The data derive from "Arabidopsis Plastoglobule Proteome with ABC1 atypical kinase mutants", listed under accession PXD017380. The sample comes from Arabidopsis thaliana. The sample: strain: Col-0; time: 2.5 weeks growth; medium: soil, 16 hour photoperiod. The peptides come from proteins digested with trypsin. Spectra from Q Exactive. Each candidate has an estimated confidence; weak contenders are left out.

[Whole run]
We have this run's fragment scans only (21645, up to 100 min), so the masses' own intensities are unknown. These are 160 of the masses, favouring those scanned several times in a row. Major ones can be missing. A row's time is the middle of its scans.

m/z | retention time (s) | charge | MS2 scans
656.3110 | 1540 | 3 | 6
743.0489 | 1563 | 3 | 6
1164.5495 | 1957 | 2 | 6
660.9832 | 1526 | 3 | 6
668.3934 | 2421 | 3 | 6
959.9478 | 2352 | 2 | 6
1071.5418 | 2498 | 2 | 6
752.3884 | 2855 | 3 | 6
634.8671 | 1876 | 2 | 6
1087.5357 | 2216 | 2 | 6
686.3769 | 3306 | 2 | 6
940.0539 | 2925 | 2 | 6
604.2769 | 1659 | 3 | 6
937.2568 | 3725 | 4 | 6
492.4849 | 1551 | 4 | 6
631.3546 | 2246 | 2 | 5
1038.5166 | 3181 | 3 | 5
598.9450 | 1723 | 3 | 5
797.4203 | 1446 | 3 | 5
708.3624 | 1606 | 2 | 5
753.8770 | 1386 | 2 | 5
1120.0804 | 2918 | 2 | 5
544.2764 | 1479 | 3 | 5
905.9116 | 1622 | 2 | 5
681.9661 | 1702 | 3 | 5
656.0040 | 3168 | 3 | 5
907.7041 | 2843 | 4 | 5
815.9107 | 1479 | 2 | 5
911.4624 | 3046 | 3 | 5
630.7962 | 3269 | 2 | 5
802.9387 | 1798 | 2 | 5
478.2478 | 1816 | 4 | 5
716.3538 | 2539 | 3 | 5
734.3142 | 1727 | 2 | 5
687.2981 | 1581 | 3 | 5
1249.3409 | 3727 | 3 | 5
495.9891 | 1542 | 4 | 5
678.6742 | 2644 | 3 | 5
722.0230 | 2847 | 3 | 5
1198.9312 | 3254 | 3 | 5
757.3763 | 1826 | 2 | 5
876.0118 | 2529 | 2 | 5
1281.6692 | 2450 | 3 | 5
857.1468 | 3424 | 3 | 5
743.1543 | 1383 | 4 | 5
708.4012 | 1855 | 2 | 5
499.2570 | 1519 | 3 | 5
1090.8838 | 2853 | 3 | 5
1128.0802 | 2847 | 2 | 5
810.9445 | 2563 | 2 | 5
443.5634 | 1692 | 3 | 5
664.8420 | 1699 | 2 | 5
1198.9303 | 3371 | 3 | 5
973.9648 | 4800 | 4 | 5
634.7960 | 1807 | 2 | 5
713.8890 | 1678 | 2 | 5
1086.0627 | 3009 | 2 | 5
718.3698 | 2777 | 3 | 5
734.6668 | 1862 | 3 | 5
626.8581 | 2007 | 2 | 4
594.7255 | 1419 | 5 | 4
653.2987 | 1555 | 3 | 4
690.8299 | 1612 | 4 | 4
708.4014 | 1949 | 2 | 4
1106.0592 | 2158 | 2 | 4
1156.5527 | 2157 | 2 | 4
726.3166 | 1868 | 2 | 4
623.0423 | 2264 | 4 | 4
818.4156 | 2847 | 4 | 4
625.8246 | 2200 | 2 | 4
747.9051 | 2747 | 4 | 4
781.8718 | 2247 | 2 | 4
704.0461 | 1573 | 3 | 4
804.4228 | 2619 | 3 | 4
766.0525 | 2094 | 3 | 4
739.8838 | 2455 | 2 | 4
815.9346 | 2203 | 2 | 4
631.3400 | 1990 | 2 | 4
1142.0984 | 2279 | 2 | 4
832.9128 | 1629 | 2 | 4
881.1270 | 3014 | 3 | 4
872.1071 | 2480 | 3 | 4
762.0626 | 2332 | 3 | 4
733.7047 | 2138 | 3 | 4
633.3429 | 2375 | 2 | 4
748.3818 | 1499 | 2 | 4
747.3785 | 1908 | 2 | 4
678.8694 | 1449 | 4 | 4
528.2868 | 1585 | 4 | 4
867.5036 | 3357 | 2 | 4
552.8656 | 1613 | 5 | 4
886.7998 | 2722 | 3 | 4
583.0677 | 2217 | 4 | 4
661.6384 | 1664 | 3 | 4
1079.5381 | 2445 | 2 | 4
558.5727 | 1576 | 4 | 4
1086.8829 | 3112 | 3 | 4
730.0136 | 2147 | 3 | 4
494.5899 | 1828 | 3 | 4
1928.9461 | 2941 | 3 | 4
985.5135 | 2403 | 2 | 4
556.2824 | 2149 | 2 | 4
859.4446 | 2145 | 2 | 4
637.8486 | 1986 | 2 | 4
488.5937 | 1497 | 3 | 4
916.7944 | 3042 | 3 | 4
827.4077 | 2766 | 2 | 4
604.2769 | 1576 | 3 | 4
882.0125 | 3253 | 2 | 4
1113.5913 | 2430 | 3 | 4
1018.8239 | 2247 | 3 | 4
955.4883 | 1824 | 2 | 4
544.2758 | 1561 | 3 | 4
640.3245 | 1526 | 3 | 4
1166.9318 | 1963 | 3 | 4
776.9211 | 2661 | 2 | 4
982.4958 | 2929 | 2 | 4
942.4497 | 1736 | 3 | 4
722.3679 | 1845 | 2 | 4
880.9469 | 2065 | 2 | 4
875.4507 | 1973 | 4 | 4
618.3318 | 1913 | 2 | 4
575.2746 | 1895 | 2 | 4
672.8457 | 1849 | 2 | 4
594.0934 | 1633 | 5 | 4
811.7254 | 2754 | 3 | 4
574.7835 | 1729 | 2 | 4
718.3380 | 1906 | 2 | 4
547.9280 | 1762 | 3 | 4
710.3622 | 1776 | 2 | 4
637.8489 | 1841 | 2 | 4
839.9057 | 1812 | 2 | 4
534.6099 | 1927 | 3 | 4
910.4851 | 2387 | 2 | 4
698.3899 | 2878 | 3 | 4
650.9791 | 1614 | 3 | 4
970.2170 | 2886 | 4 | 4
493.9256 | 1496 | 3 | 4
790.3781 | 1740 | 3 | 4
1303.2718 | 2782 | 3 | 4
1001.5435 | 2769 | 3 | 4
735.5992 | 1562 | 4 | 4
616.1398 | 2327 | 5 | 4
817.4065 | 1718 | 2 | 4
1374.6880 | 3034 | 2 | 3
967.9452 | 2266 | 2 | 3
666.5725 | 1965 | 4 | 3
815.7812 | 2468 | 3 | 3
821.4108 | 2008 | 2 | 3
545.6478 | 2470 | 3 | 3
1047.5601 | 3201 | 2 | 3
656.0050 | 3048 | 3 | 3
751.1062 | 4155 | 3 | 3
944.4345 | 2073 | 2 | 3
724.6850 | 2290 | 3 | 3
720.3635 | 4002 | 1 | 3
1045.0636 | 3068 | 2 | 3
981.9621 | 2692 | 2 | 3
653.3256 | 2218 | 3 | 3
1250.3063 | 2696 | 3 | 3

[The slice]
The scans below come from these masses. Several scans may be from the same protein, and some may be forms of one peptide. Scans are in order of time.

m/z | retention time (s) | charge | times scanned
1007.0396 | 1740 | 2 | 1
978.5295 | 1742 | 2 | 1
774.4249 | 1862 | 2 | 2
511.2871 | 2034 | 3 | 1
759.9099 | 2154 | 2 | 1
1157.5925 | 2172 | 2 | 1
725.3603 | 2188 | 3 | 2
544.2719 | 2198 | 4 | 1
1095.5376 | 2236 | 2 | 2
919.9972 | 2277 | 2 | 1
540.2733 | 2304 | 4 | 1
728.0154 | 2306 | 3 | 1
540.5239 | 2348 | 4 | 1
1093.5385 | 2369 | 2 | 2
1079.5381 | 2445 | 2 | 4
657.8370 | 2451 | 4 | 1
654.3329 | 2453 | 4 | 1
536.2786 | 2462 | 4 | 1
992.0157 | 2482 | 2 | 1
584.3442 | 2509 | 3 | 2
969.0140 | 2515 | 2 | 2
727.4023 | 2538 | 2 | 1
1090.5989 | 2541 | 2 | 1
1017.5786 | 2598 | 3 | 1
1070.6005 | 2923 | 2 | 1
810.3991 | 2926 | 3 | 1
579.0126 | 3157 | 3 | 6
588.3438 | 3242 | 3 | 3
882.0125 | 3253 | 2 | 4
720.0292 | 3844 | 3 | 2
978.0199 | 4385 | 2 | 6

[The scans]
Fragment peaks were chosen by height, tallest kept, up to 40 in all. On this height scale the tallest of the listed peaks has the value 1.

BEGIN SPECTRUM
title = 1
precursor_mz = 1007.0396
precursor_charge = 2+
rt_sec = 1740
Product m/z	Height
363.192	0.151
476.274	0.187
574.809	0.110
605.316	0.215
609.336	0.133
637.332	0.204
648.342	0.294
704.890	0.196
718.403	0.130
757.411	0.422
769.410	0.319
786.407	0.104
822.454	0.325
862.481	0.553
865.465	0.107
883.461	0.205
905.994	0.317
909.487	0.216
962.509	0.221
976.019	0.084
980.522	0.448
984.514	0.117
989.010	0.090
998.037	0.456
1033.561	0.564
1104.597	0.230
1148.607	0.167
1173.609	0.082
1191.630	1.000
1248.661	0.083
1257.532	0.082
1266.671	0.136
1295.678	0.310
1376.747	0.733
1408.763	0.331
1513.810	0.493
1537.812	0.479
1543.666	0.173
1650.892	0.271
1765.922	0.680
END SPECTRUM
Interpretation: TTSPIHK(cam)SAPAFIELDTK
Probability: 90%
From: ATP synthase subunit beta, chloroplastic (atpB, P19366)
Annotation: 363.192 (y3), 476.274 (y4), 605.316 (y5), 718.403 (y6), 865.465 (y7), 1033.561 (y9), 1104.597 (y10), 1191.630 (y11), 1376.747 (y12), 1513.810 (y13), 757.411 (y13(2+)), 862.481 (y15(2+)), 905.994 (y16(2+)), 637.332 (b6), 822.454 (b7), 909.487 (b8), 980.522 (b9), 1148.607 (b11), 574.809 (b11(2+)), 1295.678 (b12), 648.342 (b12(2+)), 1408.763 (b13), 704.890 (b13(2+)), 1537.812 (b14), 769.410 (b14(2+)), 1650.892 (b15), 1765.922 (b16), 883.461 (b16(2+)), 1173.609 (y11-H2O), 962.509 (b9-H2O), 609.336 (a6), 998.037 (precursor-H2O(2+))

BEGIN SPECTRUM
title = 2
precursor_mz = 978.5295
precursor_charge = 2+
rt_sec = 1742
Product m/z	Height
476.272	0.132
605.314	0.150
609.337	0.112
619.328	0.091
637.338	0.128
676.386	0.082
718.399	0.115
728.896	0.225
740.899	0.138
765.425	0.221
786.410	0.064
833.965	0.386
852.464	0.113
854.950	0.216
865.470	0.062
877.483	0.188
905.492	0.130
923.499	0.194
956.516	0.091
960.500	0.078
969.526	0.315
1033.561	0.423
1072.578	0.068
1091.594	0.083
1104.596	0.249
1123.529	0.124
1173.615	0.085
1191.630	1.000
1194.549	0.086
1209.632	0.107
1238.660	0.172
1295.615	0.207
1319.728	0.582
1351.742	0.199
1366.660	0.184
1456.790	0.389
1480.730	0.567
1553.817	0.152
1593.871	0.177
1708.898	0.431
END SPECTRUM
Relative to scan 1, the neutral mass is about 57.02 Da lighter. Shared peaks include that scan's b6, y4, y5, y6, y7, y9, y10 and y11. Moved by the same mass: that scan's b7 to 765.425, b8 to 852.464, b9 to 923.499, b11 to 1091.594, b12 to 1238.660.
Interpretation: TTSPIHKSAPAFIELDTK
Probability: 99%
From: ATP synthase subunit beta, chloroplastic (atpB, P19366)
Annotation: 476.272 (y4), 605.314 (y5), 718.399 (y6), 865.470 (y7), 1033.561 (y9), 1104.596 (y10), 1191.630 (y11), 1319.728 (y12), 1456.790 (y13), 728.896 (y13(2+)), 833.965 (y15(2+)), 877.483 (y16(2+)), 637.338 (b6), 765.425 (b7), 852.464 (b8), 923.499 (b9), 1091.594 (b11), 1238.660 (b12), 1351.742 (b13), 740.899 (b14(2+)), 1593.871 (b15), 1708.898 (b16), 854.950 (b16(2+)), 1173.615 (y11-H2O), 619.328 (b6-H2O), 905.492 (b9-H2O), 609.337 (a6), 969.526 (precursor-H2O(2+))

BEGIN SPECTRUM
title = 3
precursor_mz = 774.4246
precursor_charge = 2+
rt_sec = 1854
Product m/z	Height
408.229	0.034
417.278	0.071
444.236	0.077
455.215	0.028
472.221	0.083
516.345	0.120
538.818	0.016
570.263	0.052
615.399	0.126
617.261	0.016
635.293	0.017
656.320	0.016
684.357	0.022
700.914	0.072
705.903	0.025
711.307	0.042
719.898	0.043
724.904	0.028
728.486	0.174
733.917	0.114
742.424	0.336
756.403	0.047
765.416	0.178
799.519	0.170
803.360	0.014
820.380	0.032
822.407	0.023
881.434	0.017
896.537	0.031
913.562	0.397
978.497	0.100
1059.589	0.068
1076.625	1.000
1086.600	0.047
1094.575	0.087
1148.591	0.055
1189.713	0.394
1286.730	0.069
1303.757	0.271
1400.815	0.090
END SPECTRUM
Interpretation: M(ox)PNIYNALVVK(cam)GR
Probability: 70%
Not ruled out: other, probability 30%
From: ATP synthase subunit beta, chloroplastic (atpB, P19366), if the peptide is right
Annotation: 615.399 (y5), 728.486 (y6), 799.519 (y7), 913.562 (y8), 1076.625 (y9), 538.818 (y9(2+)), 1189.713 (y10), 1303.757 (y11), 1400.815 (y12), 700.914 (y12(2+)), 472.221 (b4), 635.293 (b5), 820.380 (b7), 896.537 (y8-NH3), 1059.589 (y9-NH3), 1286.730 (y11-NH3), 408.229 (b4-CH4SO), 803.360 (b7-NH3), 742.424 (precursor-CH4SO(2+)), 765.416 (precursor-H2O(2+))

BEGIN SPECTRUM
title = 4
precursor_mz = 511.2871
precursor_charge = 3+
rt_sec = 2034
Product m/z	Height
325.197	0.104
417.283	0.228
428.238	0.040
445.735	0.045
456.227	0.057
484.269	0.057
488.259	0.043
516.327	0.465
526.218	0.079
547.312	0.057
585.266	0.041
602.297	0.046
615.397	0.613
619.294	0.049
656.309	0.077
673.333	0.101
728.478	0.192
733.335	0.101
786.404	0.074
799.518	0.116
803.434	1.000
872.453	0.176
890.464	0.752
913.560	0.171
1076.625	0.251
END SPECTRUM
Interpretation: MPNIYNALVVK(cam)GR
Probability: 70%
Not ruled out: other, probability 30%
From: ATP synthase subunit beta, chloroplastic (atpB, P19366), if the peptide is right
Annotation: 516.327 (y4), 615.397 (y5), 728.478 (y6), 799.518 (y7), 913.560 (y8), 1076.625 (y9), 456.227 (b4), 619.294 (b5), 733.335 (b6), 602.297 (internal PNIYN), 673.333 (internal PNIYNA)

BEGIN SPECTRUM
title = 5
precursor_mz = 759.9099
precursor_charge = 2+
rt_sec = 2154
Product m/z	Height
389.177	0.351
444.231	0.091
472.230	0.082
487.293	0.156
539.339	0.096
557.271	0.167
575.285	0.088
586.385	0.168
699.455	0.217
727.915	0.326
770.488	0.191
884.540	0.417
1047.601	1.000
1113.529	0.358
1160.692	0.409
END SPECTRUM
Interpretation: M(ox)PNIYNALVVK(fo)GR
Probability: 75%
Not ruled out: MP(ox)NIYNALVVK(fo)GR, probability 10%; other, probability 15%
From: ATP synthase subunit beta, chloroplastic (atpB, P19366)
Annotation, taking the likeliest candidate: 487.293 (y4), 699.455 (y6), 770.488 (y7), 884.540 (y8), 1047.601 (y9), 1160.692 (y10), 472.230 (b4), 444.231 (a4), 727.915 (precursor-CH4SO(2+))

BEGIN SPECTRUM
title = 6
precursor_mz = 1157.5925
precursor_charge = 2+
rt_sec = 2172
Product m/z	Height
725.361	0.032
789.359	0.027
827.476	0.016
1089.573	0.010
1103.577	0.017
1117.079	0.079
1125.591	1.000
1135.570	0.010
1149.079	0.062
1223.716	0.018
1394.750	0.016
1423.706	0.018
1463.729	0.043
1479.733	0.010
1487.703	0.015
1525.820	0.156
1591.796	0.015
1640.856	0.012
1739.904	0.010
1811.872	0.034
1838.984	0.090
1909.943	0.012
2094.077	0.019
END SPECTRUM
Interpretation: RGM(ox)DVVDMGNPLSVPVGGATLGR
Probability: 90%
From: ATP synthase subunit beta, chloroplastic (atpB, P19366)
Annotation: 827.476 (y9), 1223.716 (y13), 1525.820 (y16), 1640.856 (y17), 1739.904 (y18), 1838.984 (y19), 789.359 (b7), 1487.703 (b14), 2094.077 (y22-CH4SO), 725.361 (b7-CH4SO), 1423.706 (b14-CH4SO), 1125.591 (precursor-CH4SO(2+)), 1149.079 (precursor-NH3(2+))

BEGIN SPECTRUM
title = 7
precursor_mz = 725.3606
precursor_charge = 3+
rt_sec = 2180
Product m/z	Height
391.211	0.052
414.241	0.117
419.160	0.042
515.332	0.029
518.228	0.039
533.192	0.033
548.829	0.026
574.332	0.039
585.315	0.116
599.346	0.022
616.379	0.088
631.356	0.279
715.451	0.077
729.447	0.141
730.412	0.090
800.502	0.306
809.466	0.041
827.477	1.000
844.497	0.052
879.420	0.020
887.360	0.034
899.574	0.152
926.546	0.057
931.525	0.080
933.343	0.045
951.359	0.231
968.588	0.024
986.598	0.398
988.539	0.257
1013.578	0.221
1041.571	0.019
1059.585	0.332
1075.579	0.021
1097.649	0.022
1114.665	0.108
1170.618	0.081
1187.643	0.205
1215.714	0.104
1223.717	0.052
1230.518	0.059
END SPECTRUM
Interpretation: GM(ox)DVVDM(ox)GNPLSVPVGGATLGR
Probability: 90%
From: ATP synthase subunit beta, chloroplastic (atpB, P19366)
Annotation: 574.332 (y6), 631.356 (y7), 827.477 (y9), 414.241 (y9(2+)), 926.546 (y10), 1013.578 (y11), 1223.717 (y13), 419.160 (b4), 518.228 (b5), 951.359 (b9), 809.466 (y9-H2O), 887.360 (b9-CH4SO), 933.343 (b9-H2O), 1230.518 (b12-H2O)

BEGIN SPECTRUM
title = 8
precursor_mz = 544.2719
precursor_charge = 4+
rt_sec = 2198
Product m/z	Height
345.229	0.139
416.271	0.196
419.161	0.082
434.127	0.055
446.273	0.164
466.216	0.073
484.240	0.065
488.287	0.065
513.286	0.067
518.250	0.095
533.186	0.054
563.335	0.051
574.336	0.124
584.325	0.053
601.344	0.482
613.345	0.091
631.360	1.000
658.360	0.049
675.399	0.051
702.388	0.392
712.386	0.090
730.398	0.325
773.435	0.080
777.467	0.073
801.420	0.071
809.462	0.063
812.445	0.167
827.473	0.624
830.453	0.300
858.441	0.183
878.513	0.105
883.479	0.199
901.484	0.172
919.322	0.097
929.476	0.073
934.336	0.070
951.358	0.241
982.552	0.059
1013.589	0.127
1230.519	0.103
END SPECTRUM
Same neutral mass as scan 7, at another charge and at about the same time. Recurring here: scan 7's b4, b9, y6, y7, y9 and y11.
Interpretation: GM(ox)DVVDM(ox)GNPLSVPVGGATLGR
Probability: 90%
From: ATP synthase subunit beta, chloroplastic (atpB, P19366)
Annotation: 345.229 (y3), 446.273 (y4), 574.336 (y6), 631.360 (y7), 827.473 (y9), 1013.589 (y11), 419.161 (b4), 951.358 (b9), 613.345 (y7-H2O), 809.462 (y9-H2O), 934.336 (b9-NH3), 1230.519 (b12-H2O)
Apparently also in the isolation window: DPGTIFVAGATGQAGIR [z=3] - 484.240 (b5), 601.344 (y6), 773.435 (y8), 801.420 (b8), 830.453 (y9), 858.441 (b9), 901.484 (y10), 929.476 (b10)

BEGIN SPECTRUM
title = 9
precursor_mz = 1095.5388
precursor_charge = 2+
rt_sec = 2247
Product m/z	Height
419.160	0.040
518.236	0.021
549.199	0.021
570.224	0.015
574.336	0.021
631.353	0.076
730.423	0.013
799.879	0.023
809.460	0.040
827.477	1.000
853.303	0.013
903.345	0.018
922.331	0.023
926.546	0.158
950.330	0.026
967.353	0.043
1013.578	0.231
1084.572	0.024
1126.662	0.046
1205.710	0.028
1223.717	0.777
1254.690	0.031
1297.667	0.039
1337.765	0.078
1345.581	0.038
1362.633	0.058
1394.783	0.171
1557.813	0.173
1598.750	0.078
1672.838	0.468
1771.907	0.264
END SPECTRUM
Against scan 7, the neutral mass is about 16.00 Da heavier. Recurring here: that scan's b4, y6, y7, y9, y10, y11 and y13. Shifted by that mass: scan 7's b9 to 967.353.
Interpretation: GM(ox)DVVDM(diox)GNPLSVPVGGATLGR
Probability: 90%
From: ATP synthase subunit beta, chloroplastic (atpB, P19366)
Annotation: 574.336 (y6), 631.353 (y7), 730.423 (y8), 827.477 (y9), 926.546 (y10), 1013.578 (y11), 1126.662 (y12), 1223.717 (y13), 1337.765 (y14), 1394.783 (y15), 1557.813 (y16), 1672.838 (y17), 1771.907 (y18), 419.160 (b4), 853.303 (b8), 967.353 (b9), 809.460 (y9-H2O), 1205.710 (y13-H2O), 950.330 (b9-NH3), 1345.581 (b13-H2O)

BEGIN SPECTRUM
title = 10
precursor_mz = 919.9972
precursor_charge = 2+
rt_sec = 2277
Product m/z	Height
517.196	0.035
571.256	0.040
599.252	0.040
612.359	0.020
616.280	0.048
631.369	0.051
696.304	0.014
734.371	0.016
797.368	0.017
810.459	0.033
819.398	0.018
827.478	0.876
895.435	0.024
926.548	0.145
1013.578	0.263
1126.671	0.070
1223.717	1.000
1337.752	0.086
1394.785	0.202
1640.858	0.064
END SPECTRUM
Against scan 8, the neutral mass is about 335.08 Da lighter. Shared peaks include scan 8's y9 and y11. Moved by the same mass: scan 8's b9 to 616.280 (b6 here).
Interpretation: VVDMGNPLSVPVGGATLGR
Probability: 90%
From: ATP synthase subunit beta, chloroplastic (atpB, P19366)
Annotation: 827.478 (y9), 926.548 (y10), 1013.578 (y11), 1126.671 (y12), 1223.717 (y13), 612.359 (y13(2+)), 1337.752 (y14), 1394.785 (y15), 1640.858 (y17), 616.280 (b6), 810.459 (y9-NH3), 599.252 (b6-NH3), 696.304 (b7-NH3), 895.435 (b9-H2O)

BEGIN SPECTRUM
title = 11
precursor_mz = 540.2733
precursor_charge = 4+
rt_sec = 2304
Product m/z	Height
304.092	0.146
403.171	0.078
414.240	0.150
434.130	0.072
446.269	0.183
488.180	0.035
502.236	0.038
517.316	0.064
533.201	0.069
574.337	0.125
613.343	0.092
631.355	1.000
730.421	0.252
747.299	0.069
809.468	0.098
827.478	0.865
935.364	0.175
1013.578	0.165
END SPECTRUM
Relative to scan 8, the neutral mass is about 15.99 Da lighter. Recurring here: that scan's y4, y6, y7, y9 and y11. Shifted by that mass: that scan's b4 to 403.171, b9 to 935.364.
Interpretation: GMDVVDM(ox)GNPLSVPVGGATLGR
Probability: 95%
From: ATP synthase subunit beta, chloroplastic (atpB, P19366)
Annotation: 446.269 (y4), 517.316 (y5), 574.337 (y6), 631.355 (y7), 730.421 (y8), 827.478 (y9), 414.240 (y9(2+)), 1013.578 (y11), 304.092 (b3), 403.171 (b4), 502.236 (b5), 935.364 (b9), 613.343 (y7-H2O), 809.468 (y9-H2O)

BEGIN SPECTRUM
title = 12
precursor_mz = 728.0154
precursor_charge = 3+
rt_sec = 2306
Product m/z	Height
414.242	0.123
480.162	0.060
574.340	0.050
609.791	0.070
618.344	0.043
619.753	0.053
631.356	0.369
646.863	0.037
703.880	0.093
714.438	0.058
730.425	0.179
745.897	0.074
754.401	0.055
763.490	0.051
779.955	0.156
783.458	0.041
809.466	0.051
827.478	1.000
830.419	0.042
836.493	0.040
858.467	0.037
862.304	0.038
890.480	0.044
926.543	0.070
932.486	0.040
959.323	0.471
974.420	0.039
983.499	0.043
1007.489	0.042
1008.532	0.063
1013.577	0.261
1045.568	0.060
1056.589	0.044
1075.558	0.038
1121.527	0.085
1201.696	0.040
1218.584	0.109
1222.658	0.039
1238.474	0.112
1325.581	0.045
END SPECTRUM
Interpretation: GMDVVDM(ox)GNPLSVPVGGATLGR with an aluminium ion in place of three protons (+23.958 Da) (unlocalised)
Probability: 25%
Not ruled out: GM(ox)DVVDMGNPLSVPVGGATLGR, carrying an aluminium ion in place of three protons (+23.958 Da) at an undetermined site, probability 15%; other, probability 60%
From: ATP synthase subunit beta, chloroplastic (atpB, P19366), if the peptide is right
Annotation, taking the likeliest candidate: 574.340 (y6), 631.356 (y7), 730.425 (y8), 827.478 (y9), 414.242 (y9(2+)), 926.543 (y10), 1013.577 (y11), 959.323 (b9), 809.466 (y9-H2O), 1238.474 (b12-H2O)

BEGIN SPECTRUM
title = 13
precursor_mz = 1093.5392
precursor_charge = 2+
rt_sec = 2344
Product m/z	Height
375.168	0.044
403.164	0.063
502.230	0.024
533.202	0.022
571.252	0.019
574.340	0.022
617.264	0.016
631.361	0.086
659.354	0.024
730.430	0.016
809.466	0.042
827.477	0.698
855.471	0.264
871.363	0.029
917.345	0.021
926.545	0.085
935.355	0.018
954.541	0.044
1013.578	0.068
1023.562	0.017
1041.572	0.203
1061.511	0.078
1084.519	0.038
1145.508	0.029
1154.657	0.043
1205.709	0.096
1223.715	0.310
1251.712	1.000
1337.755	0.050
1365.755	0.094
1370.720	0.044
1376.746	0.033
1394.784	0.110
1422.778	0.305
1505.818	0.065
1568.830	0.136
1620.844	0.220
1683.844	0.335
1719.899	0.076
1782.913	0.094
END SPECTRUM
Compared with scan 7, the neutral mass is about 12.00 Da heavier. Recurring here: scan 7's y6, y7, y9 and y10.
Interpretation: GMDVVDM(ox)GNPLS(fo)VPVGGATLGR
Probability: 85%
Not ruled out: other, probability 15%
From: ATP synthase subunit beta, chloroplastic (atpB, P19366)
Annotation: 574.340 (y6), 631.361 (y7), 730.430 (y8), 827.477 (y9), 926.545 (y10), 1041.572 (y11), 1154.657 (y12), 1251.712 (y13), 1365.755 (y14), 1422.778 (y15), 403.164 (b4), 502.230 (b5), 617.264 (b6), 935.355 (b9), 1145.508 (b11), 809.466 (y9-H2O), 1023.562 (y11-H2O), 1505.818 (y16-CH4SO), 1620.844 (y17-CH4SO), 871.363 (b9-CH4SO), 917.345 (b9-H2O)

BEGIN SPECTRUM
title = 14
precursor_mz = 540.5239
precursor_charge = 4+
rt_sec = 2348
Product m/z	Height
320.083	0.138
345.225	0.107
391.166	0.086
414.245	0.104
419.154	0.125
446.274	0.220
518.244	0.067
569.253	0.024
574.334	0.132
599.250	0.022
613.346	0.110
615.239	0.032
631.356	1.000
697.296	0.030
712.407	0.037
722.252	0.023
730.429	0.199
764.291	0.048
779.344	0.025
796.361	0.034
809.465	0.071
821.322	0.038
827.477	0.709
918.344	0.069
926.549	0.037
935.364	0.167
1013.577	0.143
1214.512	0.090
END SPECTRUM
Interpretation: GM(ox)DVVDMGNPLSVPVGGATLGR isolated at M+1
Probability: 80%
Not ruled out: GMDVVDM(ox)GNPLSVPVGGATLGR isolated at M+1, probability 20%
From: ATP synthase subunit beta, chloroplastic (atpB, P19366)
Annotation, taking the likeliest candidate: 345.225 (y3), 446.274 (y4), 574.334 (y6), 631.356 (y7), 730.429 (y8), 827.477 (y9), 414.245 (y9(2+)), 926.549 (y10), 1013.577 (y11), 764.291 (b7), 821.322 (b8), 935.364 (b9), 613.346 (y7-H2O), 712.407 (y8-H2O), 809.465 (y9-H2O), 615.239 (b6-H2O), 918.344 (b9-NH3), 1214.512 (b12-H2O)

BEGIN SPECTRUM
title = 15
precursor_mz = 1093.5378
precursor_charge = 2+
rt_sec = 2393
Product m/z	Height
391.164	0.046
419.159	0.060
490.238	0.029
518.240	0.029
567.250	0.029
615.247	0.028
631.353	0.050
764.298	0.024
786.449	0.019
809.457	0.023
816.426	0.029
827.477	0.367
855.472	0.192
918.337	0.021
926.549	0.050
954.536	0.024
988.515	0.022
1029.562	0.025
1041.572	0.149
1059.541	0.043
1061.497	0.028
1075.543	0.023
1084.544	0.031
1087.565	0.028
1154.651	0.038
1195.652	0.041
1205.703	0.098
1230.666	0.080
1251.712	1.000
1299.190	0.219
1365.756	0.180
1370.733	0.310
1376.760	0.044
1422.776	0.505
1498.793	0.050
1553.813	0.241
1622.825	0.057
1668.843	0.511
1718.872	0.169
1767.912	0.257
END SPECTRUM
The same precursor as scan 13. A modification may sit on another residue here, which would move the fragments between the two sites. Shared peaks include scan 13's y7, y9, y10, y11, y12, y13, y14 and y15.
Interpretation: GM(ox)DVVDMGNPLS(fo)VPVGGATLGR
Probability: 90%
From: ATP synthase subunit beta, chloroplastic (atpB, P19366)
Annotation: 631.353 (y7), 827.477 (y9), 926.549 (y10), 1041.572 (y11), 1154.651 (y12), 1251.712 (y13), 1365.756 (y14), 1422.776 (y15), 1553.813 (y16), 1668.843 (y17), 1767.912 (y18), 419.159 (b4), 764.298 (b7), 615.247 (b6-H2O), 918.337 (b9-NH3), 391.164 (a4)

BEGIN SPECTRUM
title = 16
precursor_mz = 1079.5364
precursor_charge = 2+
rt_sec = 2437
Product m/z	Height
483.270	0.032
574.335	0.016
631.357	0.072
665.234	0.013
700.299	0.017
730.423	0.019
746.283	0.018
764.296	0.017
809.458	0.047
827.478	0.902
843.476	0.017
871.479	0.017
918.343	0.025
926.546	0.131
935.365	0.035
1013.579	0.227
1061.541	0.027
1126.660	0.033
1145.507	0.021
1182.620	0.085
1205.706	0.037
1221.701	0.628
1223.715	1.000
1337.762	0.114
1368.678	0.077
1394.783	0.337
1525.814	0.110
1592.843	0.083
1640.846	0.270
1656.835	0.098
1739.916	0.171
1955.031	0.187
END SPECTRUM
Same neutral mass as scan 11, at another charge, but 2 min later. A modification may sit on another residue here, which would move the fragments between the two sites. Shared peaks include scan 11's b9, y6, y7, y8, y9 and y11.
Interpretation: GM(ox)DVVDMGNPLSVPVGGATLGR
Probability: 99%
From: ATP synthase subunit beta, chloroplastic (atpB, P19366)
Annotation: 574.335 (y6), 631.357 (y7), 730.423 (y8), 827.478 (y9), 926.546 (y10), 1013.579 (y11), 1126.660 (y12), 1223.715 (y13), 1337.762 (y14), 1394.783 (y15), 1525.814 (y16), 1640.846 (y17), 1739.916 (y18), 764.296 (b7), 935.365 (b9), 1145.507 (b11), 809.458 (y9-H2O), 1205.706 (y13-H2O), 700.299 (b7-CH4SO), 746.283 (b7-H2O), 918.343 (b9-NH3)

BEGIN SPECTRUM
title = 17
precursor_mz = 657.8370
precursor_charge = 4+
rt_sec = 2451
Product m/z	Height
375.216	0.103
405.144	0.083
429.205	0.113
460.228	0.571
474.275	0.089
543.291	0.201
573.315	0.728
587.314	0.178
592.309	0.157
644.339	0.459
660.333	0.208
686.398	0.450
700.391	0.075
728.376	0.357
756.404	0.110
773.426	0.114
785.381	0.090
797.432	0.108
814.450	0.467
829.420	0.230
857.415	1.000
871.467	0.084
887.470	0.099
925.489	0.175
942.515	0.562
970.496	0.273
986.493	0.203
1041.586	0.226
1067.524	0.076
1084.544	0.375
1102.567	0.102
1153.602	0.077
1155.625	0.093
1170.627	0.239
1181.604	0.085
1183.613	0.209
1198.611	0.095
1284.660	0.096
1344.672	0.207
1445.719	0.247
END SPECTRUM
Interpretation: GRDTLGQEINVTC(pam)EVQQLLGNNR
Probability: 90%
From: ATP synthase subunit beta, chloroplastic (atpB, P19366)
Annotation: 460.228 (y4), 573.315 (y5), 686.398 (y6), 814.450 (y7), 942.515 (y8), 1041.586 (y9), 1170.627 (y10), 1344.672 (y11), 1445.719 (y12), 543.291 (b5), 728.376 (b7), 857.415 (b8), 970.496 (b9), 1084.544 (b10), 1183.613 (b11), 592.309 (b11(2+)), 1284.660 (b12), 797.432 (y7-NH3), 925.489 (y8-NH3), 1153.602 (y10-NH3), 1067.524 (b10-NH3), 785.381 (b14-H2O(2+)), 829.420 (a8), 405.144 (internal TC(pam)E)

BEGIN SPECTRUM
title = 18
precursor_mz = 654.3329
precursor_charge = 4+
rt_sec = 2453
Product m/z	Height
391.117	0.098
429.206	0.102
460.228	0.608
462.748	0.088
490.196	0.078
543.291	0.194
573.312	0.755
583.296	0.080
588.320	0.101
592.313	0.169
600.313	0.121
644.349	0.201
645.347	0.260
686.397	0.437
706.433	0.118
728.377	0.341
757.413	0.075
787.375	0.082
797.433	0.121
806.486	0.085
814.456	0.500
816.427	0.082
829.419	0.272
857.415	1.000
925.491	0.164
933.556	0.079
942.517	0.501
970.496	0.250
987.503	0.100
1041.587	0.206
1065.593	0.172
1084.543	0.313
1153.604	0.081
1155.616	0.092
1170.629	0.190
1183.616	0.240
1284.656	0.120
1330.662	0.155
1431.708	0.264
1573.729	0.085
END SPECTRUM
Against scan 17, this peptide measures about 14.02 Da lighter. Shared peaks include that scan's b12, y4, y5, y6, y7, y8, y9 and y10. Shifted by that mass: scan 17's y11 to 1330.662, y12 to 1431.708.
Interpretation: GRDTLGQEINVTC(cam)EVQQLLGNNR
Probability: 99%
From: ATP synthase subunit beta, chloroplastic (atpB, P19366)
Annotation: 460.228 (y4), 573.312 (y5), 686.397 (y6), 814.456 (y7), 942.517 (y8), 1041.587 (y9), 1170.629 (y10), 1330.662 (y11), 1431.708 (y12), 543.291 (b5), 600.313 (b6), 728.377 (b7), 857.415 (b8), 429.206 (b8(2+)), 970.496 (b9), 1084.543 (b10), 1183.616 (b11), 592.313 (b11(2+)), 1284.656 (b12), 1573.729 (b14), 787.375 (b14(2+)), 797.433 (y7-NH3), 925.491 (y8-NH3), 1153.604 (y10-NH3), 829.419 (a8), 1155.616 (a11), 490.196 (internal VTC(cam)E)

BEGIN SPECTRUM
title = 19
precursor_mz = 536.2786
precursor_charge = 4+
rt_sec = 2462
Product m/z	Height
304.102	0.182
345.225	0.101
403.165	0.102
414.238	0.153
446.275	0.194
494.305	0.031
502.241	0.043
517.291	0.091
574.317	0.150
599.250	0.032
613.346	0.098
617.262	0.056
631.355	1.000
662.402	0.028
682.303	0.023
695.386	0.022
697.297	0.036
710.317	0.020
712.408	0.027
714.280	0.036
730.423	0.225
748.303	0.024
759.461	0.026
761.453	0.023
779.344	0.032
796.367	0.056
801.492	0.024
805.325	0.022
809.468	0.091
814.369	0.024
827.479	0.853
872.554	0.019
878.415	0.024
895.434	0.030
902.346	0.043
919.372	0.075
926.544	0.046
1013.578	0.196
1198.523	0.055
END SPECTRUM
Compared with scan 16, this peptide measures about 15.97 Da lighter. Recurring here: scan 16's y7, y8, y9, y10 and y11. Shifted by that mass: that scan's b9 to 919.372.
Interpretation: GMDVVDMGNPLSVPVGGATLGR
Probability: 90%
From: ATP synthase subunit beta, chloroplastic (atpB, P19366)
Annotation: 345.225 (y3), 446.275 (y4), 631.355 (y7), 730.423 (y8), 827.479 (y9), 414.238 (y9(2+)), 926.544 (y10), 1013.578 (y11), 304.102 (b3), 403.165 (b4), 502.241 (b5), 617.262 (b6), 748.303 (b7), 805.325 (b8), 919.372 (b9), 613.346 (y7-H2O), 712.408 (y8-H2O), 809.468 (y9-H2O), 599.250 (b6-H2O), 902.346 (b9-NH3), 1198.523 (b12-H2O)

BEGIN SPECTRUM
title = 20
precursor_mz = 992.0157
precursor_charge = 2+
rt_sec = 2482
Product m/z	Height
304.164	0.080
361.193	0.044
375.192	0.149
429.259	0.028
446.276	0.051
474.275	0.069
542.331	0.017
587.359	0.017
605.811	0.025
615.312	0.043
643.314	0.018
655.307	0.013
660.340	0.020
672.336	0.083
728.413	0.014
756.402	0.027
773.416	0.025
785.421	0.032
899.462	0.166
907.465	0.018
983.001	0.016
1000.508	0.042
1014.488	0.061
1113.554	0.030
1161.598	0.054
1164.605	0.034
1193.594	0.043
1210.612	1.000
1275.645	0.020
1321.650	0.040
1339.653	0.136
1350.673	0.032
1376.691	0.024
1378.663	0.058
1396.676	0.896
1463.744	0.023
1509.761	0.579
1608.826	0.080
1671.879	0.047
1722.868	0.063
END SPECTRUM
Interpretation: IFNVLGEPVDNLGPVDT(fo)R
Probability: 85%
Not ruled out: other, probability 15%
From: ATP synthase subunit beta, chloroplastic (atpB, P19366)
Annotation: 304.164 (y2), 615.312 (y5), 672.336 (y6), 785.421 (y7), 899.462 (y8), 1014.488 (y9), 1113.554 (y10), 1210.612 (y11), 605.811 (y11(2+)), 1339.653 (y12), 1396.676 (y13), 1509.761 (y14), 1608.826 (y15), 1722.868 (y16), 474.275 (b4), 587.359 (b5), 773.416 (b7), 655.307 (y6-NH3), 1193.594 (y11-NH3), 1321.650 (y12-H2O), 1378.663 (y13-H2O), 756.402 (b7-NH3), 446.276 (a4), 983.001 (precursor-H2O(2+))

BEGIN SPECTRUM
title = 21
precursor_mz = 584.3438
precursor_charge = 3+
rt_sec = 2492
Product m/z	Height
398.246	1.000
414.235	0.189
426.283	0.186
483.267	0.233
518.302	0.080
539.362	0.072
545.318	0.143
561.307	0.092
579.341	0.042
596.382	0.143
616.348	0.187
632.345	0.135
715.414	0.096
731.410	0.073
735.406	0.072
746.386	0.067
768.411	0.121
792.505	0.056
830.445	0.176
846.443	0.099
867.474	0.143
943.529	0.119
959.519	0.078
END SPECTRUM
Interpretation: IAQIIGPVLDVAFPP(ox)GK
Probability: 60%
Not ruled out: IAQIIGP(ox)VLDVAFPPGK, probability 10%; other, probability 30%
From: ATP synthase subunit beta, chloroplastic (atpB, P19366), if the peptide is right
Annotation, taking the likeliest candidate: 414.235 (y4), 561.307 (y5), 632.345 (y6), 731.410 (y7), 846.443 (y8), 959.519 (y9), 539.362 (b5), 596.382 (b6), 792.505 (b8)

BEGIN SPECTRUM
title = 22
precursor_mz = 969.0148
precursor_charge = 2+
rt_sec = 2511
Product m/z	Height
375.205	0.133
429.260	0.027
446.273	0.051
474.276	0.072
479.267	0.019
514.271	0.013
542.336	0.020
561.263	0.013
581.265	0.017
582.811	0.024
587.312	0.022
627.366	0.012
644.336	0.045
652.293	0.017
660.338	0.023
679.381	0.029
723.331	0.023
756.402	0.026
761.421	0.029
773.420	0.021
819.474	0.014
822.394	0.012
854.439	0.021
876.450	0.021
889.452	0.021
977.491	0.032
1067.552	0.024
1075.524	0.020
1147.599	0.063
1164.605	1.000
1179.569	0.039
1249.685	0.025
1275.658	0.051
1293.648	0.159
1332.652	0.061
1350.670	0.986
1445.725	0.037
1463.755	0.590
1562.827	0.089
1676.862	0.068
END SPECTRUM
Against scan 20, the neutral mass is about 46.00 Da lighter. Shared peaks include that scan's b4 and b7. Moved by the same mass, divided by the ion's charge: that scan's y10 to 1067.552, y11 to 1164.605, y11(2+) to 582.811, y12 to 1293.648, y13 to 1350.670.
Interpretation: IFNVLGEPVD(-h2o)NLGPVDTR
Probability: 85%
Not ruled out: other, probability 15%
From: ATP synthase subunit beta, chloroplastic (atpB, P19366)
Annotation: 587.312 (y5), 644.336 (y6), 1067.552 (y10), 1164.605 (y11), 582.811 (y11(2+)), 1293.648 (y12), 1350.670 (y13), 1463.755 (y14), 1562.827 (y15), 1676.862 (y16), 375.205 (b3), 474.276 (b4), 773.420 (b7), 854.439 (y8-NH3), 1332.652 (y13-H2O), 1445.725 (y14-H2O), 756.402 (b7-NH3)

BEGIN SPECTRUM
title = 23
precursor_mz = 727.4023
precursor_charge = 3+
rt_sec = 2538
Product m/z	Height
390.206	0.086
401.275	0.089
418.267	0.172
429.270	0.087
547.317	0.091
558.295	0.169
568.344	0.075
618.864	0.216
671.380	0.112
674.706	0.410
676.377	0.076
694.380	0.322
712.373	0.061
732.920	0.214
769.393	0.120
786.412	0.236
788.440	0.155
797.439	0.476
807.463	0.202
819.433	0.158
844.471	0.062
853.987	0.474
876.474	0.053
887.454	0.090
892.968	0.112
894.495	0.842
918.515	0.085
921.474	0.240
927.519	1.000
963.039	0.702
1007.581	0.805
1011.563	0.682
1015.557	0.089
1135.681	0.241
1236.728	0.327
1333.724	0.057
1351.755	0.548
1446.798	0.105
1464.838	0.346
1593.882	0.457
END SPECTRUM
Interpretation: SAPAFIELDTKLSIFETGIK
Probability: 99%
From: ATP synthase subunit beta, chloroplastic (atpB, P19366)
Annotation: 418.267 (y4), 547.317 (y5), 694.380 (y6), 807.463 (y7), 894.495 (y8), 1007.581 (y9), 1135.681 (y10), 568.344 (y10(2+)), 1236.728 (y11), 618.864 (y11(2+)), 1351.755 (y12), 676.377 (y12(2+)), 1464.838 (y13), 732.920 (y13(2+)), 1593.882 (y14), 797.439 (y14(2+)), 853.987 (y15(2+)), 927.519 (y16(2+)), 963.039 (y17(2+)), 1011.563 (y18(2+)), 788.440 (y14-H2O(2+)), 918.515 (y16-H2O(2+)), 390.206 (internal FIE), 558.295 (internal PAFIE), 671.380 (internal PAFIEL)

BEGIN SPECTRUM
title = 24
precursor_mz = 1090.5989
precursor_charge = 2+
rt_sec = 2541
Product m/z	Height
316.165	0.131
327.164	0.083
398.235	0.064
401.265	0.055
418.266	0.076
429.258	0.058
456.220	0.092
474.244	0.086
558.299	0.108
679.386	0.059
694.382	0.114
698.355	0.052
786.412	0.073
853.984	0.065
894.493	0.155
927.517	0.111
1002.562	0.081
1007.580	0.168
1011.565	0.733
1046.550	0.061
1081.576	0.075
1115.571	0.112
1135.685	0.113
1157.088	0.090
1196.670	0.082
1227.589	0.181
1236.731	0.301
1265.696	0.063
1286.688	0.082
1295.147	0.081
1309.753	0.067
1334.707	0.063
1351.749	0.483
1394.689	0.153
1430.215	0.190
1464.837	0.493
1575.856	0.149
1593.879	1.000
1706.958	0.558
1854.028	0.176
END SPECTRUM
Same neutral mass as scan 23, in a different charge state and at about the same time. Recurring here: that scan's y10, y11, y12, y13, y14, y15(2+), y16(2+) and y18(2+).
Interpretation: SAPAFIELDTKLSIFETGIK
Probability: 99%
From: ATP synthase subunit beta, chloroplastic (atpB, P19366)
Annotation: 418.266 (y4), 694.382 (y6), 894.493 (y8), 1007.580 (y9), 1135.685 (y10), 1236.731 (y11), 1351.749 (y12), 1464.837 (y13), 1593.879 (y14), 1706.958 (y15), 853.984 (y15(2+)), 1854.028 (y16), 927.517 (y16(2+)), 1011.565 (y18(2+)), 327.164 (b4), 1286.688 (b12), 1575.856 (y14-H2O), 1002.562 (y18-H2O(2+)), 456.220 (b5-H2O), 698.355 (b7-H2O), 316.165 (internal PAF)

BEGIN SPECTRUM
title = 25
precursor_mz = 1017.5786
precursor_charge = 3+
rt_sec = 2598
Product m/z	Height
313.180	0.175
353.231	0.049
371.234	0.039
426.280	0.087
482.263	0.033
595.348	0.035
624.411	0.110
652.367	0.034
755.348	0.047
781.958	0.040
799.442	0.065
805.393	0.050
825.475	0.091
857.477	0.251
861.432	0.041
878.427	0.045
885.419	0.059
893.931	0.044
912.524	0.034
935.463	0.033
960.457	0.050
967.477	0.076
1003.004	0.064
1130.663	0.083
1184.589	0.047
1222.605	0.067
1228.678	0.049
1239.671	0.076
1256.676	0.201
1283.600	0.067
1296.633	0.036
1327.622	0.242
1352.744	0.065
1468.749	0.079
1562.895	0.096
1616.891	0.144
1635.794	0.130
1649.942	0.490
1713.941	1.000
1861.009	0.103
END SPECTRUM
Interpretation: IAQIIGPVLDVAFPPGK(cam)M(ox)PNIYNALVVK
Probability: 20%
Not ruled out: IAQIIGPVLDVAFPP(ox)GK(cam)MPNIYNALVVK, probability 15%; other, probability 65%
From: ATP synthase subunit beta, chloroplastic (atpB, P19366), if the peptide is right
Annotation, taking the likeliest candidate: 1130.663 (y10), 1616.891 (y14), 1713.941 (y15), 857.477 (y15(2+)), 1861.009 (y16), 1649.942 (y15-CH4SO), 825.475 (y15-CH4SO(2+)), 595.348 (internal PVLDVA)

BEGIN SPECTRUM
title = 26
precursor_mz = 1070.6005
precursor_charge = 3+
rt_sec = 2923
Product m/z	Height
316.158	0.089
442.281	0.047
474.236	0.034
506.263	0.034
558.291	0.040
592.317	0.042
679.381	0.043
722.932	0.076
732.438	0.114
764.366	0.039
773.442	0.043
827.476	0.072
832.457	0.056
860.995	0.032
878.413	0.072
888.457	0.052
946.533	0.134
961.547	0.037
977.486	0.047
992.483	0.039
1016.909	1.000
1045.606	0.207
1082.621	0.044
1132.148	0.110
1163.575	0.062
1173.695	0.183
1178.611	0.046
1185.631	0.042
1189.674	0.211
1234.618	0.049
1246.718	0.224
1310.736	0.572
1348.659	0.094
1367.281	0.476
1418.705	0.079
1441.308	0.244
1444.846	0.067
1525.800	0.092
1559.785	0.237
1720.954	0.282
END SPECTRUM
Interpretation: SAPAFIELDTKLSIFETGIKVVDLLAPYR isolated at M+3
Probability: 90%
From: ATP synthase subunit beta, chloroplastic (atpB, P19366)
Annotation: 506.263 (y4), 732.438 (y6), 946.533 (y8), 1045.606 (y9), 1173.695 (y10), 1444.846 (y13), 722.932 (y13(2+)), 1720.954 (y15), 860.995 (y15(2+)), 1132.148 (y20(2+)), 1189.674 (y21(2+)), 1310.736 (y23(2+)), 1367.281 (y24(2+)), 1016.909 (y27(3+)), 474.236 (b5), 558.291 (internal PAFIE)

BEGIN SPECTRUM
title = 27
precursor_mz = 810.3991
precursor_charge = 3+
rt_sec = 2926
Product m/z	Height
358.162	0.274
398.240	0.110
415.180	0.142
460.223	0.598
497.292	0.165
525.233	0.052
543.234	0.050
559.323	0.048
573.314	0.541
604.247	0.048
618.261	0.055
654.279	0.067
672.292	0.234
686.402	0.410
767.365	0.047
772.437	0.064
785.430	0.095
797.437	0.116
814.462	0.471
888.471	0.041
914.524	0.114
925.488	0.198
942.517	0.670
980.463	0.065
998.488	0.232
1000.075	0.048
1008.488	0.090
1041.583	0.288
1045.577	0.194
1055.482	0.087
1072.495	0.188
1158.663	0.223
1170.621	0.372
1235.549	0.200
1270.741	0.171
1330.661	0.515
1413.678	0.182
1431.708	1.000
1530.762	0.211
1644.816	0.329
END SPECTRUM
Relative to scan 18, this peptide measures about 185.13 Da lighter. Recurring here: that scan's y5, y6, y7, y8, y9, y10, y11 and y12. Moved by the same mass: that scan's b5 to 358.162 (b3 here), b6 to 415.180 (b4 here), b8 to 672.292 (b6 here), b11 to 998.488 (b9 here).
Interpretation: DT(fo)LGQEINVTC(cam)EVQQLLGNNR
Probability: 55%
Not ruled out: (fo)-DTLGQEINVTC(cam)EVQQLLGNNR, probability 25%; other, probability 20%
From: ATP synthase subunit beta, chloroplastic (atpB, P19366), if the peptide is right
Annotation, taking the likeliest candidate: 460.223 (y4), 573.314 (y5), 686.402 (y6), 814.462 (y7), 942.517 (y8), 1041.583 (y9), 1170.621 (y10), 1330.661 (y11), 1431.708 (y12), 1530.762 (y13), 1644.816 (y14), 358.162 (b3), 415.180 (b4), 543.234 (b5), 672.292 (b6), 998.488 (b9), 797.437 (y7-NH3), 925.488 (y8-NH3), 1413.678 (y12-H2O), 525.233 (b5-H2O), 654.279 (b6-H2O), 767.365 (b7-H2O), 980.463 (b9-H2O), 398.240 (internal LLGN)

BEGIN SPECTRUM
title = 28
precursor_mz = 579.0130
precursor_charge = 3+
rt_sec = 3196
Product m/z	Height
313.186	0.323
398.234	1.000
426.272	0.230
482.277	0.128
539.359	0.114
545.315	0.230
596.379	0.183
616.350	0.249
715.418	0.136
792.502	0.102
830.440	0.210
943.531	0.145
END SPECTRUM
Interpretation: IAQIIGPVLDVAFPPGK
Probability: 99%
From: ATP synthase subunit beta, chloroplastic (atpB, P19366)
Annotation: 545.315 (y5), 616.350 (y6), 715.418 (y7), 830.440 (y8), 943.531 (y9), 313.186 (b3), 426.272 (b4), 539.359 (b5), 596.379 (b6), 792.502 (b8)

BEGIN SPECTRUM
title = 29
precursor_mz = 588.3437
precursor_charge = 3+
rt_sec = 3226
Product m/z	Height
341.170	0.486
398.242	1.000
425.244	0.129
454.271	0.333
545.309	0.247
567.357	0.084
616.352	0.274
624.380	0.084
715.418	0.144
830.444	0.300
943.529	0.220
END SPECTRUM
Compared with scan 28, the neutral mass is about 27.99 Da heavier. Shared peaks include scan 28's y5, y6, y7, y8 and y9. Moved by the same mass: that scan's b4 to 454.271, b5 to 567.357, b6 to 624.380.
Interpretation: (fo)-IAQIIGPVLDVAFPPGK
Probability: 75%
Not ruled out: other, probability 25%
From: ATP synthase subunit beta, chloroplastic (atpB, P19366), if the peptide is right
Annotation: 398.242 (y4), 545.309 (y5), 616.352 (y6), 715.418 (y7), 830.444 (y8), 943.529 (y9), 454.271 (b4), 567.357 (b5), 624.380 (b6), 425.244 (internal PVLD)

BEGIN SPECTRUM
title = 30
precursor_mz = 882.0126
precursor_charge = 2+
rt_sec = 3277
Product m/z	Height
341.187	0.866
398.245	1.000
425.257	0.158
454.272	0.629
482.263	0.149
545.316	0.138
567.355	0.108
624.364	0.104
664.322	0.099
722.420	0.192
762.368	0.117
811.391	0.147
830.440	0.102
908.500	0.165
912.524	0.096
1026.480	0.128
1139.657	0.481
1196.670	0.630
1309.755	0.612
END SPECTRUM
Interpretation: (fo)-IAQIIGPVLDVAFPPGK
Probability: 40%
Not ruled out: other, probability 60%
From: ATP synthase subunit beta, chloroplastic (atpB, P19366), if the peptide is right
Annotation: 398.245 (y4), 545.316 (y5), 830.440 (y8), 1139.657 (y11), 1196.670 (y12), 1309.755 (y13), 341.187 (b3), 454.272 (b4), 567.355 (b5), 624.364 (b6)

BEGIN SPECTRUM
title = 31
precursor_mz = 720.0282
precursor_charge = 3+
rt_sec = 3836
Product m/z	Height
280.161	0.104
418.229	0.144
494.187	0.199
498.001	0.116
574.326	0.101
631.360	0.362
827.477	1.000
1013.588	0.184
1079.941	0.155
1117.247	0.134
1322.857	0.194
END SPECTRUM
Interpretation: GMDVVDM(ox)GNPLSVPVGGATLGR
Probability: 30%
Not ruled out: GM(ox)DVVDMGNPLSVPVGGATLGR, probability 30%; other, probability 40%
From: ATP synthase subunit beta, chloroplastic (atpB, P19366), if the peptide is right
Annotation, taking the likeliest candidate: 574.326 (y6), 631.360 (y7), 827.477 (y9), 1013.588 (y11)

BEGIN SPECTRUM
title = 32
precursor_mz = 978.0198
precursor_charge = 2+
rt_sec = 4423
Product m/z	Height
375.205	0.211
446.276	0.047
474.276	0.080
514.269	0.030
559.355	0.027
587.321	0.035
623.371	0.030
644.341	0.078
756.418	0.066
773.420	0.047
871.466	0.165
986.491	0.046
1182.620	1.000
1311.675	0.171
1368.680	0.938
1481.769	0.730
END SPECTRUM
Against scan 22, the neutral mass is about 18.01 Da heavier. The peaks in common include that scan's b3, b4, b7, y5 and y6. Moved by the same mass: scan 22's y11 to 1182.620, y13 to 1368.680, y14 to 1481.769.
Interpretation: IFNVLGEPVDNLGPVDTR
Probability: 90%
From: ATP synthase subunit beta, chloroplastic (atpB, P19366)
Annotation: 587.321 (y5), 644.341 (y6), 871.466 (y8), 986.491 (y9), 1182.620 (y11), 1368.680 (y13), 1481.769 (y14), 375.205 (b3), 474.276 (b4), 773.420 (b7), 446.276 (a4)

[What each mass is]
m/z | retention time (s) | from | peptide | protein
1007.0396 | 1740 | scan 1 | TTSPIHK(cam)SAPAFIELDTK | atpB
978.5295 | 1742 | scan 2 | TTSPIHKSAPAFIELDTK | atpB
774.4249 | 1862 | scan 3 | M(ox)PNIYNALVVK(cam)GR (uncertain) | atpB, if the peptide is right
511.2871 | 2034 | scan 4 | MPNIYNALVVK(cam)GR (uncertain) | atpB, if the peptide is right
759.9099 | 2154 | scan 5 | M(ox)PNIYNALVVK(fo)GR (site uncertain) | atpB
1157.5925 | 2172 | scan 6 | RGM(ox)DVVDMGNPLSVPVGGATLGR | atpB
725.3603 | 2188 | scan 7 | GM(ox)DVVDM(ox)GNPLSVPVGGATLGR | atpB
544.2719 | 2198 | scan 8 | GM(ox)DVVDM(ox)GNPLSVPVGGATLGR | atpB
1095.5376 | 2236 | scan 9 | GM(ox)DVVDM(diox)GNPLSVPVGGATLGR | atpB
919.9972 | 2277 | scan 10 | VVDMGNPLSVPVGGATLGR | atpB
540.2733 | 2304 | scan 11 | GMDVVDM(ox)GNPLSVPVGGATLGR | atpB
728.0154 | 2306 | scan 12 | GMDVVDM(ox)GNPLSVPVGGATLGR plus an aluminium ion in place of three protons (+23.958 Da), site not determined (only a guess) | atpB, if the peptide is right
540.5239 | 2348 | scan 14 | GM(ox)DVVDMGNPLSVPVGGATLGR isolated at M+1 (site uncertain) | atpB
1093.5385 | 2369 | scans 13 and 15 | GM(ox)DVVDMGNPLS(fo)VPVGGATLGR | atpB
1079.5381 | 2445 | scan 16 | GM(ox)DVVDMGNPLSVPVGGATLGR | atpB
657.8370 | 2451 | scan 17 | GRDTLGQEINVTC(pam)EVQQLLGNNR | atpB
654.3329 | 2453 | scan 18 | GRDTLGQEINVTC(cam)EVQQLLGNNR | atpB
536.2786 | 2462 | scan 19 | GMDVVDMGNPLSVPVGGATLGR | atpB
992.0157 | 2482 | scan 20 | IFNVLGEPVDNLGPVDT(fo)R | atpB
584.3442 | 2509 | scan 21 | IAQIIGPVLDVAFPP(ox)GK (uncertain) | atpB, if the peptide is right
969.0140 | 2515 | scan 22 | IFNVLGEPVD(-h2o)NLGPVDTR | atpB
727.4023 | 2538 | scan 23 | SAPAFIELDTKLSIFETGIK | atpB
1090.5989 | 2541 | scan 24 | SAPAFIELDTKLSIFETGIK | atpB
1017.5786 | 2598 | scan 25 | IAQIIGPVLDVAFPPGK(cam)M(ox)PNIYNALVVK (only a guess) | atpB, if the peptide is right
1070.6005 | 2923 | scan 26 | SAPAFIELDTKLSIFETGIKVVDLLAPYR isolated at M+3 | atpB
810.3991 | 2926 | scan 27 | DT(fo)LGQEINVTC(cam)EVQQLLGNNR (uncertain) | atpB, if the peptide is right
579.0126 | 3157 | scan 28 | IAQIIGPVLDVAFPPGK | atpB
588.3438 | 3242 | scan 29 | (fo)-IAQIIGPVLDVAFPPGK (uncertain) | atpB, if the peptide is right
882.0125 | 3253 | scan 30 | (fo)-IAQIIGPVLDVAFPPGK (only a guess) | atpB, if the peptide is right
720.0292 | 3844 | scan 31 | GMDVVDM(ox)GNPLSVPVGGATLGR (only a guess) | atpB, if the peptide is right
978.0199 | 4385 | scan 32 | IFNVLGEPVDNLGPVDTR | atpB

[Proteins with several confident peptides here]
- Scans 1, 2, 5, 6, 7, 8, 9, 10, 11, 13, 14, 15, 16, 17, 18, 19, 20, 22, 23, 24, 26, 28 and 32: 10 peptides of ATP synthase subunit beta, chloroplastic (atpB, P19366). These scans cover residues 23-73 and 87-163 of its 498 residues. Scans 3, 4, 12, 21, 25, 27, 29, 30 and 31 may belong here too.